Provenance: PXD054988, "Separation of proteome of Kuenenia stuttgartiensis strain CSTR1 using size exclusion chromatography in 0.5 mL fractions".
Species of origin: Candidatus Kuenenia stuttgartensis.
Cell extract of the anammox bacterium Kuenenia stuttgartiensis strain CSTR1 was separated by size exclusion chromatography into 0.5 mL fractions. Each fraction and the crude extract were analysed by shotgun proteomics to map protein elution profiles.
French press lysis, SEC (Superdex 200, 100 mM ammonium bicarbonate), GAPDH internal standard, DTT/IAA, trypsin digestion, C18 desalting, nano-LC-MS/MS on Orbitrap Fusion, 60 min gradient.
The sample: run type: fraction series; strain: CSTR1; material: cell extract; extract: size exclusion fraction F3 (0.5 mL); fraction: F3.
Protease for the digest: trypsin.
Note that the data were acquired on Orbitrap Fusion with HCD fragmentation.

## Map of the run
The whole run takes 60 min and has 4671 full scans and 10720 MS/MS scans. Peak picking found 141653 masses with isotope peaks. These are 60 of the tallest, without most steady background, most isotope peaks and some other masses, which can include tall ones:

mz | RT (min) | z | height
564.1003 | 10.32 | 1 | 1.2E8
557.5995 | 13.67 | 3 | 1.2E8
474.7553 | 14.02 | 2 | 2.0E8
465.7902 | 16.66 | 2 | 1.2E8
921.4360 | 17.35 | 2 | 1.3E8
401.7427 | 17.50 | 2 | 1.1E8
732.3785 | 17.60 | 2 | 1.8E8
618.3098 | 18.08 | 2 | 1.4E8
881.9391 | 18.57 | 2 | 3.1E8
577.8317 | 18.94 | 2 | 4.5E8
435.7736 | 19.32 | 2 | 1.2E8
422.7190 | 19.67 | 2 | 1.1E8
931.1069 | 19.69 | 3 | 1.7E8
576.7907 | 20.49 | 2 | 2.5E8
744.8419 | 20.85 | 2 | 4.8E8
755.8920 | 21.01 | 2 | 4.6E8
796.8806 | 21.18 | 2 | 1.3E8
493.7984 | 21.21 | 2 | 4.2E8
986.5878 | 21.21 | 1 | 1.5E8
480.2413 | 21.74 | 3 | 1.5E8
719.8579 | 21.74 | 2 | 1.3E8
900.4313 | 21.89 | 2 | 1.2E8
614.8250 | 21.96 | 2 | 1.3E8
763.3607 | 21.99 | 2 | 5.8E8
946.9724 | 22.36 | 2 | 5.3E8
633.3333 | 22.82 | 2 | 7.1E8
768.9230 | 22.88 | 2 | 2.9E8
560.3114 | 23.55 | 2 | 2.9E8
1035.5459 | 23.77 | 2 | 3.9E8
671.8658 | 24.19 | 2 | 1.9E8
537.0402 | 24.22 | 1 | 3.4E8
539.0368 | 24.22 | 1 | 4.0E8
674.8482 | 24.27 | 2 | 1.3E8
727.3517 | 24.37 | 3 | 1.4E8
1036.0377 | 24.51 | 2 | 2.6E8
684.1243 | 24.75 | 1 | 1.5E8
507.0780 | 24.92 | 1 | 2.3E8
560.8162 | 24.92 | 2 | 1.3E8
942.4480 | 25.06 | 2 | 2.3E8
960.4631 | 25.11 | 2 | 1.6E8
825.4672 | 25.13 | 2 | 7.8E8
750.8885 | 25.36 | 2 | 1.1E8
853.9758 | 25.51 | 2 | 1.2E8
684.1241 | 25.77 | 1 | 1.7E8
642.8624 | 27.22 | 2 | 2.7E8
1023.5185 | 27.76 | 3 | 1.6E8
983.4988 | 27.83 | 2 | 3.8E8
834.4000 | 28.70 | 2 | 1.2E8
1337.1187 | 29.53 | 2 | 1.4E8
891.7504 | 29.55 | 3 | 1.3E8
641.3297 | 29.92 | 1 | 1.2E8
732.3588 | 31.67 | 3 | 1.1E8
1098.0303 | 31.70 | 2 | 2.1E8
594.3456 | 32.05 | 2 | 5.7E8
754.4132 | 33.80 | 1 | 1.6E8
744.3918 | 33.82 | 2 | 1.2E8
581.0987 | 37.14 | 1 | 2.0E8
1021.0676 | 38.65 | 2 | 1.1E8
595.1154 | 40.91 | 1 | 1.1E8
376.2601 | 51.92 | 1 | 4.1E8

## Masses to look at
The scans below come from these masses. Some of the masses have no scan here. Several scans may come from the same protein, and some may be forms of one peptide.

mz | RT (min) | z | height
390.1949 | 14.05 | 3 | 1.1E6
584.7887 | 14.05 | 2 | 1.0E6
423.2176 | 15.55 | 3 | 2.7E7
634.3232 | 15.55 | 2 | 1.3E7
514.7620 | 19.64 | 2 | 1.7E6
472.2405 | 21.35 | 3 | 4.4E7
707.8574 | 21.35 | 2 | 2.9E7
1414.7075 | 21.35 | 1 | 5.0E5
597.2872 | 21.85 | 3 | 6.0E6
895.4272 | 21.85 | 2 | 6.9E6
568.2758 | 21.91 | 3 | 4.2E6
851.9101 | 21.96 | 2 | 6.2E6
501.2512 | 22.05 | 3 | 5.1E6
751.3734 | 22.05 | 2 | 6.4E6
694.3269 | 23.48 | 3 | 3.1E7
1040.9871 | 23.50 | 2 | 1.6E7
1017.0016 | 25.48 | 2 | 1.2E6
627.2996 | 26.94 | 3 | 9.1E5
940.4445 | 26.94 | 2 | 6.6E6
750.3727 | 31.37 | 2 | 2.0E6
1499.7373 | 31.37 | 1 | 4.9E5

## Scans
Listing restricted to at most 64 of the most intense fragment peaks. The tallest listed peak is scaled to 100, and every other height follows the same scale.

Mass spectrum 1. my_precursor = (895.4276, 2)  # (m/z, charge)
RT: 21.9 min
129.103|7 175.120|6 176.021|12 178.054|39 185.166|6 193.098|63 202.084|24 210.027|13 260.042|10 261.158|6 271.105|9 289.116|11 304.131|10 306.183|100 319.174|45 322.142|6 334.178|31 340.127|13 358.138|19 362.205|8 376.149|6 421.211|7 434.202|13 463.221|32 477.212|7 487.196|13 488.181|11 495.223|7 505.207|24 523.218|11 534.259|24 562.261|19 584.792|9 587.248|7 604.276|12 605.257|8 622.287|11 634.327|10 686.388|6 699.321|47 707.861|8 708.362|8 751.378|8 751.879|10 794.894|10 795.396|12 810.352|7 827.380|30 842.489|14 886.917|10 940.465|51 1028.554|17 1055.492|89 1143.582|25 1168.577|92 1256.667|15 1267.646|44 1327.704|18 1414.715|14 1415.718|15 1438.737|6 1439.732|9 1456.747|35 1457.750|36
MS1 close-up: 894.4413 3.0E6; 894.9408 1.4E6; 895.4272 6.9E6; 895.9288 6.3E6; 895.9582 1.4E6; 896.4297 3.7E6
Annotation:
175.12 y1
319.17 y3
434.20 y4
562.26 y5
699.32 y6
827.38 y7
940.47 y8
1055.49 y9
1168.58 y10
584.79 y10^2
1267.65 y11
634.33 y11^2
1414.72 y12
707.86 y12^2
751.38 y13^2
794.89 y14^2
202.08 b2
289.12 b3
376.15 b4
523.22 b5
622.29 b6
810.35 y7-17
271.11 b3-18
358.14 b4-18
505.21 b5-18
604.28 b6-18
605.26 b6-17
495.22 a5
886.92 parent-17^2
304.13 internal-SSF-18
322.14 internal-SSF
334.18 internal-SFV
421.21 internal-SSFV
708.36 y12^2 iso1
751.88 y13^2 iso1
795.40 y14^2 iso1
1415.72 y12 iso1
Call: SNSSFVIDLQHQDGSR
P(correct): 99%
Next best: none
Protein: S-layer protein (KsCSTR_09970, A0A6G7GLF5, Kuenenia stuttgartiensis)

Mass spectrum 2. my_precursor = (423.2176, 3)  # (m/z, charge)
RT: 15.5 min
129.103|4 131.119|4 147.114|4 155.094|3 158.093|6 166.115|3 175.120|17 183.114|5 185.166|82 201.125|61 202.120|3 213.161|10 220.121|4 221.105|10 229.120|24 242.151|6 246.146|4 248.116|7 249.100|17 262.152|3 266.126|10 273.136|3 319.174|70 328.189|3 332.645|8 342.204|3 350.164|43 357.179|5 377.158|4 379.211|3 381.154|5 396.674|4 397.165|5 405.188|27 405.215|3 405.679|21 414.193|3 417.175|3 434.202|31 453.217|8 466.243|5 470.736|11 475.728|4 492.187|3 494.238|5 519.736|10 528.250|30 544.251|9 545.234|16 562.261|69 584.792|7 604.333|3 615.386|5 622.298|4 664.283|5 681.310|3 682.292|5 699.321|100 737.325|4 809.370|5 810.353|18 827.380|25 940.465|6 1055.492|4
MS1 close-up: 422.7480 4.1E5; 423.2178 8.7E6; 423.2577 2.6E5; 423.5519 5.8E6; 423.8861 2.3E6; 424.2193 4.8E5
Against scan 1, the neutral mass is about 522.21 Da lighter. Recurring here: that scan's y3, y4, y5, y6, y7, y8, y9 and y10^2.
Annotation:
175.12 y1
262.15 y2
319.17 y3
434.20 y4
562.26 y5
699.32 y6
350.16 y6^2
827.38 y7
414.19 y7^2
940.47 y8
470.74 y8^2
1055.49 y9
528.25 y9^2
584.79 y10^2
213.16 b2
328.19 b3
158.09 y1-17
417.18 y4-17
544.25 y5-18
545.23 y5-17
681.31 y6-18
682.29 y6-17
809.37 y7-18
810.35 y7-17
405.19 y7-18^2
405.68 y7-17^2
519.74 y9-17^2
185.17 a2
201.13 internal-ID-28
229.12 internal-ID
242.15 internal-LQ
266.13 internal-QH
342.20 internal-IDL
357.18 internal-DLQ
379.21 internal-LQH
381.15 internal-HQD
494.24 internal-DLQH
Call: VIDLQHQDGSR
P(correct): 99%
Next best: none
Protein: S-layer protein (KsCSTR_09970, A0A6G7GLF5, Kuenenia stuttgartiensis)

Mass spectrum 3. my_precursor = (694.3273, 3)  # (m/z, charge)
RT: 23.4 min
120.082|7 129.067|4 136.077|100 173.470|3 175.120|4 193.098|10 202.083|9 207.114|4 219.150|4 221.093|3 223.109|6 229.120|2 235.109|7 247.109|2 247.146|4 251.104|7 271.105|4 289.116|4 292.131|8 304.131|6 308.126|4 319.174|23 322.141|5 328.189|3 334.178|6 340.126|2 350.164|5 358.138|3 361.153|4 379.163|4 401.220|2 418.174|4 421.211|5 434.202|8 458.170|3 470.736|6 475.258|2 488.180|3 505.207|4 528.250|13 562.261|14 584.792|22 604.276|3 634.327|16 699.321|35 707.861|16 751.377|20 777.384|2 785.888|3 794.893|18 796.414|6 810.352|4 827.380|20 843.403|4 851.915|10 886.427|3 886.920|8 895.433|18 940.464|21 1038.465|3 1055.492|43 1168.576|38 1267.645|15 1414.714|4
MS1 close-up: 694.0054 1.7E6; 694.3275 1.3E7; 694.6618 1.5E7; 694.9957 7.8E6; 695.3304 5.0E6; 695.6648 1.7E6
Compared with scan 1, this peptide measures about 291.12 Da heavier. Shared peaks include scan 1's y10, y10^2, y11, y11^2, y12, y12^2, y13^2 and y14^2.
Annotation:
175.12 y1
319.17 y3
434.20 y4
562.26 y5
699.32 y6
350.16 y6^2
827.38 y7
940.46 y8
470.74 y8^2
1055.49 y9
528.25 y9^2
1168.58 y10
584.79 y10^2
1267.65 y11
634.33 y11^2
1414.71 y12
707.86 y12^2
751.38 y13^2
794.89 y14^2
851.92 y15^2
895.43 y16^2
129.07 b2
292.13 b3
379.16 b4
810.35 y7-17
1038.47 y9-17
785.89 y14-18^2
843.40 y15-17^2
886.43 y16-18^2
886.92 y16-17^2
361.15 b4-18
193.10 internal-GY-28
202.08 internal-SN
207.11 internal-SF-28
219.15 internal-FV-28
221.09 internal-GY
223.11 internal-YS-28
229.12 internal-ID
235.11 internal-SF
247.15 internal-FV
251.10 internal-YS
271.11 internal-SNS-18
289.12 internal-SNS
304.13 internal-SSF-18
308.13 internal-GYS
322.14 internal-SSF
328.19 internal-VID
334.18 internal-SFV
421.21 internal-SSFV
475.26 internal-FVID
120.08 immonium F
136.08 immonium Y
Call: AGYSNSSFVIDLQHQDGSR
P(correct): 99%
Next best: none
Protein: S-layer protein (KsCSTR_09970, A0A6G7GLF5, Kuenenia stuttgartiensis)

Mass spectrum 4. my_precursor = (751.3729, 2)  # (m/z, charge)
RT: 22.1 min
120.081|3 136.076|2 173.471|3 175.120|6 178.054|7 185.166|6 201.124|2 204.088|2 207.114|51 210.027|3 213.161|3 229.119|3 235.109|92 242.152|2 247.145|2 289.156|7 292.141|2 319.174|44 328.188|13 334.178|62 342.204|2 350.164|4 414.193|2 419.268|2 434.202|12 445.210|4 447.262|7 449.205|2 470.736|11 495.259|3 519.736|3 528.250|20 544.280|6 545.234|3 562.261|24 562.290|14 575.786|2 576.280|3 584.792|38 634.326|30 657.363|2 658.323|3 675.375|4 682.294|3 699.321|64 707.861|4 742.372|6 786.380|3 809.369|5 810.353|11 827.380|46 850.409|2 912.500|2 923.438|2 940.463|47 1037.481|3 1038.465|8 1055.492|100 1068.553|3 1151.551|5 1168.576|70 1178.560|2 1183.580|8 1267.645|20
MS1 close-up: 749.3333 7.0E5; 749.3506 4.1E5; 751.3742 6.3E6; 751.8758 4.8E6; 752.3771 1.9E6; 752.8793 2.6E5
Against scan 2, the neutral mass is about 234.10 Da heavier. The peaks in common include scan 2's y6^2, y7, y7^2, y8, y8^2, y9, y9^2 and y10^2. Moved by the same mass: that scan's b2 to 447.26 (b4 here), b3 to 562.29 (b5 here).
Annotation:
175.12 y1
319.17 y3
434.20 y4
562.26 y5
699.32 y6
350.16 y6^2
827.38 y7
414.19 y7^2
940.46 y8
470.74 y8^2
1055.49 y9
528.25 y9^2
1168.58 y10
584.79 y10^2
1267.65 y11
634.33 y11^2
707.86 y12^2
235.11 b2
334.18 b3
447.26 b4
562.29 b5
675.38 b6
1068.55 b9
1183.58 b10
545.23 y5-17
682.29 y6-17
809.37 y7-18
810.35 y7-17
923.44 y8-17
1037.48 y9-18
1038.47 y9-17
519.74 y9-17^2
1151.55 y10-17
575.79 y10-18^2
576.28 y10-17^2
544.28 b5-18
657.36 b6-18
207.11 a2
419.27 a4
742.37 parent-18^2
185.17 internal-VI-28
201.12 internal-ID-28
213.16 internal-VI
229.12 internal-ID
242.15 internal-LQ
247.15 internal-FV
328.19 internal-VID
342.20 internal-IDL
120.08 immonium F
Call: SFVIDLQHQDGSR
P(correct): 99%
Next best: none
Protein: S-layer protein (KsCSTR_09970, A0A6G7GLF5, Kuenenia stuttgartiensis)

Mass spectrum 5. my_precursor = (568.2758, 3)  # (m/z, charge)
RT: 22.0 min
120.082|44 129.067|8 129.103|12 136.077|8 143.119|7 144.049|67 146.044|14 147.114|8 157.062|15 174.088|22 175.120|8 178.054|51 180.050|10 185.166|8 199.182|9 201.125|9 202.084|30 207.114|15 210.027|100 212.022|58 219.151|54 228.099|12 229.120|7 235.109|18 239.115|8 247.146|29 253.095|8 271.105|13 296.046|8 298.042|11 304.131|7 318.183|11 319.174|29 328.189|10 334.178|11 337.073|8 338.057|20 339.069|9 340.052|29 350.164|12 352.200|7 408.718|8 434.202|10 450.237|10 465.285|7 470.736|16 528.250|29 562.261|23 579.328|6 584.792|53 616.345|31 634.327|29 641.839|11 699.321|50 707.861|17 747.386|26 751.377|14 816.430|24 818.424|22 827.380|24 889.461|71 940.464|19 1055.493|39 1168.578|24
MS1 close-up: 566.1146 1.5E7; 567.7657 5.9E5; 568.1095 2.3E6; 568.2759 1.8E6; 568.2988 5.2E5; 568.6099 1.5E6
Against scan 1, this peptide measures about 87.04 Da lighter. The peaks in common include that scan's y7, y8, y9, y10, y10^2, y11^2, y12^2 and y13^2. Moved by the same mass: scan 1's b3 to 202.08 (b2 here).
Annotation:
175.12 y1
319.17 y3
434.20 y4
562.26 y5
699.32 y6
350.16 y6^2
827.38 y7
940.46 y8
470.74 y8^2
1055.49 y9
528.25 y9^2
1168.58 y10
584.79 y10^2
634.33 y11^2
707.86 y12^2
751.38 y13^2
202.08 b2
271.11 b3-18
174.09 a2
328.19 internal-VID
334.18 internal-SFV
120.08 immonium F
Call: NSSFVIDLQHQDGSR
P(correct): 99%
Next best: none
Protein: S-layer protein (KsCSTR_09970, A0A6G7GLF5, Kuenenia stuttgartiensis)

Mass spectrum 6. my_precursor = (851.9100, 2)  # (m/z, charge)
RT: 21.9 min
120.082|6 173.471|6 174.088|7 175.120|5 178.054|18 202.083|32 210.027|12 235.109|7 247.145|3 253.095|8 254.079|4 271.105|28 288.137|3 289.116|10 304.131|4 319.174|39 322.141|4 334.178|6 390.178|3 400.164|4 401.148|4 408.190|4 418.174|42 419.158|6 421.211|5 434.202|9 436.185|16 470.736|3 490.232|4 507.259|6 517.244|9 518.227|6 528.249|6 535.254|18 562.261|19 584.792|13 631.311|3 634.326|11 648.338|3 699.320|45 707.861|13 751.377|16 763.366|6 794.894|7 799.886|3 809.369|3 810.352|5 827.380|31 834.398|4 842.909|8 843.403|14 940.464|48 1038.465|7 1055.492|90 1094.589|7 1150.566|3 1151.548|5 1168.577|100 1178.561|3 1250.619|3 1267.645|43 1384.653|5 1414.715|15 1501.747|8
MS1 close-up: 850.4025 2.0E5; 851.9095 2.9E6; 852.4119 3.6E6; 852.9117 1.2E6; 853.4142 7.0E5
Same neutral mass as scan 5, at another charge and at about the same time. The peaks in common include that scan's y8^2, y9, y9^2, y10, y10^2, y11^2, y12^2 and y13^2.
Annotation:
175.12 y1
319.17 y3
434.20 y4
562.26 y5
699.32 y6
827.38 y7
940.46 y8
470.74 y8^2
1055.49 y9
528.25 y9^2
1168.58 y10
584.79 y10^2
1267.65 y11
634.33 y11^2
1414.72 y12
707.86 y12^2
1501.75 y13
751.38 y13^2
794.89 y14^2
202.08 b2
289.12 b3
436.19 b4
535.25 b5
648.34 b6
763.37 b7
1384.65 b12
809.37 y7-18
810.35 y7-17
1038.47 y9-17
1150.57 y10-18
1151.55 y10-17
1250.62 y11-17
271.11 b3-18
418.17 b4-18
419.16 b4-17
517.24 b5-18
518.23 b5-17
631.31 b6-17
174.09 a2
408.19 a4
507.26 a5
842.91 parent-18^2
843.40 parent-17^2
235.11 internal-SF
247.15 internal-FV
304.13 internal-SSF-18
322.14 internal-SSF
334.18 internal-SFV
421.21 internal-SSFV
120.08 immonium F
Call: NSSFVIDLQHQDGSR
P(correct): 99%
Next best: none
Protein: S-layer protein (KsCSTR_09970, A0A6G7GLF5, Kuenenia stuttgartiensis)

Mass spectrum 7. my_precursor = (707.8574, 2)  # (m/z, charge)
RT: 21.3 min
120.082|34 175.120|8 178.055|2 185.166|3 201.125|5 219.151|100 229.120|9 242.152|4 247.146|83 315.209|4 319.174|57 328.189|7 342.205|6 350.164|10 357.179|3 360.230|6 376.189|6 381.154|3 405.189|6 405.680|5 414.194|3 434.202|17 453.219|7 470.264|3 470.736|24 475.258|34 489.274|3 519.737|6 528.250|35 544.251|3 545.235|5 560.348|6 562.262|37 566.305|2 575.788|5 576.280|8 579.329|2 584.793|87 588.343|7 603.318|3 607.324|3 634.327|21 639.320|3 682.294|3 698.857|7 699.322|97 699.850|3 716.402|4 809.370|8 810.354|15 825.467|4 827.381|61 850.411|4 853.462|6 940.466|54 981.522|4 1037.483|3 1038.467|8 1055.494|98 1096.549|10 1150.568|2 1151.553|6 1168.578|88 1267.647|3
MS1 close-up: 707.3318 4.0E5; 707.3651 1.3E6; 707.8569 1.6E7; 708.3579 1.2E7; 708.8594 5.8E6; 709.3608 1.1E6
Compared with scan 4, this peptide measures about 87.03 Da lighter. Shared peaks include scan 4's y8, y8^2, y9, y9^2, y10, y10^2, y11 and y11^2. Moved by the same mass: scan 4's b3 to 247.15 (b2 here), b4 to 360.23 (b3 here), b5 to 475.26 (b4 here), b6 to 588.34 (b5 here), b9 to 981.52 (b8 here).
Annotation:
175.12 y1
319.17 y3
434.20 y4
562.26 y5
699.32 y6
350.16 y6^2
827.38 y7
414.19 y7^2
940.47 y8
470.74 y8^2
1055.49 y9
528.25 y9^2
1168.58 y10
584.79 y10^2
1267.65 y11
634.33 y11^2
247.15 b2
360.23 b3
475.26 b4
588.34 b5
716.40 b6
853.46 b7
981.52 b8
1096.55 b9
544.25 y5-18
545.24 y5-17
682.29 y6-17
809.37 y7-18
810.35 y7-17
405.19 y7-18^2
405.68 y7-17^2
1037.48 y9-18
1038.47 y9-17
519.74 y9-17^2
1150.57 y10-18
1151.55 y10-17
575.79 y10-18^2
576.28 y10-17^2
219.15 a2
560.35 a5
825.47 a7
698.86 parent-18^2
201.13 internal-ID-28
229.12 internal-ID
242.15 internal-LQ
328.19 internal-VID
342.21 internal-IDL
357.18 internal-DLQ
381.15 internal-HQD
470.26 internal-IDLQ
120.08 immonium F
Call: FVIDLQHQDGSR
P(correct): 99%
Next best: none
Protein: S-layer protein (KsCSTR_09970, A0A6G7GLF5, Kuenenia stuttgartiensis)

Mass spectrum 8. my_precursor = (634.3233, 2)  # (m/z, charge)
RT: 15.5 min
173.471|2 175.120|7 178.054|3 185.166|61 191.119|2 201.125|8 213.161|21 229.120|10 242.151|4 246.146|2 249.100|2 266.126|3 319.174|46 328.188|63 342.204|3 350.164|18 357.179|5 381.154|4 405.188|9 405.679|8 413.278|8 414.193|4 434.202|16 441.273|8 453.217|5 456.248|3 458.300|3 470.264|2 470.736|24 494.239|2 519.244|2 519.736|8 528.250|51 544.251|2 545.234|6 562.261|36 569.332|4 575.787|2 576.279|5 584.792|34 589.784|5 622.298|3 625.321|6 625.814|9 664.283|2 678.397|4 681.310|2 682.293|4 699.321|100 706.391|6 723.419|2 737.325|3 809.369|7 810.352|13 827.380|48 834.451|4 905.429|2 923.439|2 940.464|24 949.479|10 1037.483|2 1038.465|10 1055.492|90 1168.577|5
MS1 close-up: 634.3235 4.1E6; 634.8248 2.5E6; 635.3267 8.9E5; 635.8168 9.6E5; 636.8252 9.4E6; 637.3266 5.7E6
Same neutral mass as scan 2, at another charge and at about the same time. Recurring here: that scan's y6^2, y7, y7^2, y8, y8^2, y9, y9^2 and y10^2.
Annotation:
175.12 y1
319.17 y3
434.20 y4
562.26 y5
699.32 y6
350.16 y6^2
827.38 y7
414.19 y7^2
940.46 y8
470.74 y8^2
1055.49 y9
528.25 y9^2
1168.58 y10
584.79 y10^2
213.16 b2
328.19 b3
441.27 b4
569.33 b5
706.39 b6
834.45 b7
949.48 b8
544.25 y5-18
545.23 y5-17
681.31 y6-18
682.29 y6-17
809.37 y7-18
810.35 y7-17
405.19 y7-18^2
405.68 y7-17^2
923.44 y8-17
1037.48 y9-18
1038.47 y9-17
519.24 y9-18^2
519.74 y9-17^2
575.79 y10-18^2
576.28 y10-17^2
185.17 a2
413.28 a4
678.40 a6
625.32 parent-18^2
625.81 parent-17^2
201.13 internal-ID-28
229.12 internal-ID
242.15 internal-LQ
266.13 internal-QH
342.20 internal-IDL
357.18 internal-DLQ
381.15 internal-HQD
470.26 internal-IDLQ
494.24 internal-DLQH
Call: VIDLQHQDGSR
P(correct): 99%
Next best: none
Protein: S-layer protein (KsCSTR_09970, A0A6G7GLF5, Kuenenia stuttgartiensis)

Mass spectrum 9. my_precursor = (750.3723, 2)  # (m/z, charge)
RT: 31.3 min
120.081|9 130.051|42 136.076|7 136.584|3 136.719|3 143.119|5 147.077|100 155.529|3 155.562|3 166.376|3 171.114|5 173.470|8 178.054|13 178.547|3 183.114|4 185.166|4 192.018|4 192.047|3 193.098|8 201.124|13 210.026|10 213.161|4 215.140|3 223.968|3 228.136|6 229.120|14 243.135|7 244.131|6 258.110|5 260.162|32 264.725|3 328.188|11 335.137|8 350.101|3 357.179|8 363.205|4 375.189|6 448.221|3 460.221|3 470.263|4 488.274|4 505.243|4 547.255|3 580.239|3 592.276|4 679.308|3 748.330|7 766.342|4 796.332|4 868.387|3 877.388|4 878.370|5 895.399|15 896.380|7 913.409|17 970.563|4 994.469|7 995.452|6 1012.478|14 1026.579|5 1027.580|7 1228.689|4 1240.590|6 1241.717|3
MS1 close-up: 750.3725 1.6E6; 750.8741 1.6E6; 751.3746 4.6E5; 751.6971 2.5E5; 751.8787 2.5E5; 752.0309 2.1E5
Annotation:
147.08 y1
260.16 y2
375.19 y3
488.27 y4
171.11 b2
228.14 b3
592.28 b6
679.31 b7
766.34 b8
913.41 b9
1012.48 b10
1240.59 b12
130.05 y1-17
243.14 y2-17
357.18 y3-18
470.26 y4-18
460.22 b5-18
748.33 b8-18
895.40 b9-18
896.38 b9-17
994.47 b10-18
995.45 b10-17
143.12 a2
185.17 internal-VI-28
201.12 internal-ID-28
213.16 internal-VI
229.12 internal-ID
328.19 internal-VID
120.08 immonium F
136.08 immonium Y
Call: VAGYSNSSFVIDLQ
P(correct): 99%
Next best: none
Protein: S-layer protein (KsCSTR_09970, A0A6G7GLF5, Kuenenia stuttgartiensis)

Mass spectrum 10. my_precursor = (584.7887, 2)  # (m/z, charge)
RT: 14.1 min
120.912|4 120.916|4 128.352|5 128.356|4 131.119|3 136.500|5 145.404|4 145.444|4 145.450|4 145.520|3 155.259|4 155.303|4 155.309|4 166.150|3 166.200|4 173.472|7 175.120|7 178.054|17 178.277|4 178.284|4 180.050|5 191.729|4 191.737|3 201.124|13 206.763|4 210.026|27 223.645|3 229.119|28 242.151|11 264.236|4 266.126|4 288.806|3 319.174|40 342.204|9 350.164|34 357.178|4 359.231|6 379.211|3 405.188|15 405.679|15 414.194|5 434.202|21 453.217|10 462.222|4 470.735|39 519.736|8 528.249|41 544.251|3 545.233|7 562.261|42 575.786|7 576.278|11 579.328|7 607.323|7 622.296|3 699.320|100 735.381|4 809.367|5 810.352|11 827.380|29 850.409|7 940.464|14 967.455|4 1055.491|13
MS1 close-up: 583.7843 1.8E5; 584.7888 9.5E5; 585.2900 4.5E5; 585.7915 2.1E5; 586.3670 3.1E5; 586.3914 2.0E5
Compared with scan 2, the neutral mass is about 99.07 Da lighter. Shared peaks include that scan's y6, y6^2, y7, y7^2, y8, y8^2, y9 and y9^2. Shifted by that mass: that scan's b3 to 229.12 (b2 here).
Annotation:
175.12 y1
319.17 y3
434.20 y4
562.26 y5
699.32 y6
350.16 y6^2
827.38 y7
414.19 y7^2
940.46 y8
470.74 y8^2
1055.49 y9
528.25 y9^2
229.12 b2
342.20 b3
607.32 b5
735.38 b6
850.41 b7
544.25 y5-18
545.23 y5-17
809.37 y7-18
810.35 y7-17
405.19 y7-18^2
405.68 y7-17^2
462.22 y8-17^2
519.74 y9-17^2
201.12 a2
579.33 a5
575.79 parent-18^2
576.28 parent-17^2
242.15 internal-LQ
266.13 internal-QH
357.18 internal-DLQ
379.21 internal-LQH
Call: IDLQHQDGSR
P(correct): 99%
Next best: none
Protein: S-layer protein (KsCSTR_09970, A0A6G7GLF5, Kuenenia stuttgartiensis)

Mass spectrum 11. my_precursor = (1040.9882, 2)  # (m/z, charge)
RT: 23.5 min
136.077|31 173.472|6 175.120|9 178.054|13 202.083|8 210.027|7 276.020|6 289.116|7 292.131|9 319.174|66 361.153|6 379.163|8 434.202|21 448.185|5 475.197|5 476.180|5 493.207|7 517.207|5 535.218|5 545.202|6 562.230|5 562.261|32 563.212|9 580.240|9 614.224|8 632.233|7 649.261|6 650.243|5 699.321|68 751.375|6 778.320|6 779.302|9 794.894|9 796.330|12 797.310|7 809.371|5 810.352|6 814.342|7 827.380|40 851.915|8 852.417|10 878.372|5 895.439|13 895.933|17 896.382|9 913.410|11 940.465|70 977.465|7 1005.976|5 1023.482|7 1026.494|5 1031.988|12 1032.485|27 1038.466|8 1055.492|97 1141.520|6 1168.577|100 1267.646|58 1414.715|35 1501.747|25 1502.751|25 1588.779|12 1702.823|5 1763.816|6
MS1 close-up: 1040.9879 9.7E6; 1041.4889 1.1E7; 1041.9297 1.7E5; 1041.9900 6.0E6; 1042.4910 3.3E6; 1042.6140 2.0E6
The same neutral mass as scan 3, in a different charge state and at about the same time. Shared peaks include that scan's y9, y10, y11, y12, y13^2, y14^2, y15^2 and y16^2.
Annotation:
175.12 y1
319.17 y3
434.20 y4
562.26 y5
699.32 y6
827.38 y7
940.47 y8
1055.49 y9
1168.58 y10
1267.65 y11
1414.72 y12
1501.75 y13
751.38 y13^2
1588.78 y14
794.89 y14^2
1702.82 y15
851.92 y15^2
895.44 y16^2
292.13 b3
379.16 b4
493.21 b5
580.24 b6
814.34 b8
913.41 b9
1026.49 b10
1141.52 b11
809.37 y7-18
810.35 y7-17
1038.47 y9-17
361.15 b4-18
475.20 b5-18
476.18 b5-17
562.23 b6-18
563.21 b6-17
649.26 b7-18
650.24 b7-17
796.33 b8-18
797.31 b8-17
896.38 b9-17
1031.99 parent-18^2
1032.49 parent-17^2
202.08 internal-SN
289.12 internal-SNS
136.08 immonium Y
852.42 y15^2 iso1
895.93 y16^2 iso1
1502.75 y13 iso1
Call: AGYSNSSFVIDLQHQDGSR
P(correct): 99%
Next best: none
Protein: S-layer protein (KsCSTR_09970, A0A6G7GLF5, Kuenenia stuttgartiensis)

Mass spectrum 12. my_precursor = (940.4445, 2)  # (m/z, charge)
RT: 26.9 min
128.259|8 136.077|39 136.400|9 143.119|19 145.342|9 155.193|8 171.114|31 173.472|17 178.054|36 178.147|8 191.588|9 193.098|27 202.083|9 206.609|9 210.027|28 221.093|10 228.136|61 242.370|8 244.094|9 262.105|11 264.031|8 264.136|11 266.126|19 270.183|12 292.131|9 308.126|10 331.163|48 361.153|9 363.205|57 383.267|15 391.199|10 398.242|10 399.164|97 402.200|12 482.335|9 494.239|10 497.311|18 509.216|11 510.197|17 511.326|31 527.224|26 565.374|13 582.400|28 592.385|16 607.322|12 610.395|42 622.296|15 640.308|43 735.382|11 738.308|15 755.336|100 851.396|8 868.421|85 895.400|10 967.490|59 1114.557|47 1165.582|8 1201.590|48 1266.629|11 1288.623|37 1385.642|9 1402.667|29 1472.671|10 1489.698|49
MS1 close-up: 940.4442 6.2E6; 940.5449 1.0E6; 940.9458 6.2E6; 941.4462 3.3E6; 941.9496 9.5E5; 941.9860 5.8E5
Against scan 9, the neutral mass is about 380.14 Da heavier. Recurring here: that scan's b2 and b3. Moved by the same mass: that scan's y1 to 527.22 (y4 here), y2 to 640.31 (y5 here), y3 to 755.34 (y6 here), y4 to 868.42 (y7 here).
Annotation:
262.11 y2
399.16 y3
527.22 y4
640.31 y5
755.34 y6
868.42 y7
967.49 y8
1114.56 y9
1201.59 y10
1288.62 y11
1402.67 y12
1489.70 y13
171.11 b2
228.14 b3
391.20 b4
244.09 y2-18
509.22 y4-18
510.20 y4-17
622.30 y5-18
738.31 y6-17
851.40 y7-17
1385.64 y12-17
1472.67 y13-17
895.40 b9-18
143.12 a2
363.21 a4
193.10 internal-GY-28
202.08 internal-SN
221.09 internal-GY
266.13 internal-QH
292.13 internal-AGY
308.13 internal-GYS
494.24 internal-DLQH
136.08 immonium Y
Call: VAGYSNSSFVIDLQHQD
P(correct): 99%
Next best: none
Protein: S-layer protein (KsCSTR_09970, A0A6G7GLF5, Kuenenia stuttgartiensis)

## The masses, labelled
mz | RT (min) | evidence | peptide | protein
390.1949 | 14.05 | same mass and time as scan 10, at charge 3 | IDLQHQDGSR | S-layer protein (A0A6G7GLF5)
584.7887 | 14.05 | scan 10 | IDLQHQDGSR | S-layer protein (A0A6G7GLF5)
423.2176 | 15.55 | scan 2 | VIDLQHQDGSR | S-layer protein (A0A6G7GLF5)
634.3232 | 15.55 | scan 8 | VIDLQHQDGSR | S-layer protein (A0A6G7GLF5)
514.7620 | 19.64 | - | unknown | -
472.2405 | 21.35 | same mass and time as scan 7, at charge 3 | FVIDLQHQDGSR | S-layer protein (A0A6G7GLF5)
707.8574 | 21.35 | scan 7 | FVIDLQHQDGSR | S-layer protein (A0A6G7GLF5)
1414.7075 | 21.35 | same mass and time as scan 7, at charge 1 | FVIDLQHQDGSR | S-layer protein (A0A6G7GLF5)
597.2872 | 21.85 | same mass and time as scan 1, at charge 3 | SNSSFVIDLQHQDGSR | S-layer protein (A0A6G7GLF5)
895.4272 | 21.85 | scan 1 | SNSSFVIDLQHQDGSR | S-layer protein (A0A6G7GLF5)
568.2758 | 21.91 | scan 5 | NSSFVIDLQHQDGSR | S-layer protein (A0A6G7GLF5)
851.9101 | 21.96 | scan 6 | NSSFVIDLQHQDGSR | S-layer protein (A0A6G7GLF5)
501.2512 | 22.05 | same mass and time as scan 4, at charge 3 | SFVIDLQHQDGSR | S-layer protein (A0A6G7GLF5)
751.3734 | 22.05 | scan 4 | SFVIDLQHQDGSR | S-layer protein (A0A6G7GLF5)
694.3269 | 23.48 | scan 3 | AGYSNSSFVIDLQHQDGSR | S-layer protein (A0A6G7GLF5)
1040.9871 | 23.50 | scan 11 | AGYSNSSFVIDLQHQDGSR | S-layer protein (A0A6G7GLF5)
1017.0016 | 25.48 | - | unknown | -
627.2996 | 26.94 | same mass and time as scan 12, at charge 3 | VAGYSNSSFVIDLQHQD | S-layer protein (A0A6G7GLF5)
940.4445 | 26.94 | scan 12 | VAGYSNSSFVIDLQHQD | S-layer protein (A0A6G7GLF5)
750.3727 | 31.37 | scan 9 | VAGYSNSSFVIDLQ | S-layer protein (A0A6G7GLF5)
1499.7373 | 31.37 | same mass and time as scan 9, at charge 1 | VAGYSNSSFVIDLQ | S-layer protein (A0A6G7GLF5)

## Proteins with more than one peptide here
- Scans 1, 2, 3, 4, 5, 6, 7, 8, 9, 10, 11 and 12: 9 peptides of S-layer protein (KsCSTR_09970, A0A6G7GLF5, Kuenenia stuttgartiensis). These scans cover residues 563-582 of its 1563 residues.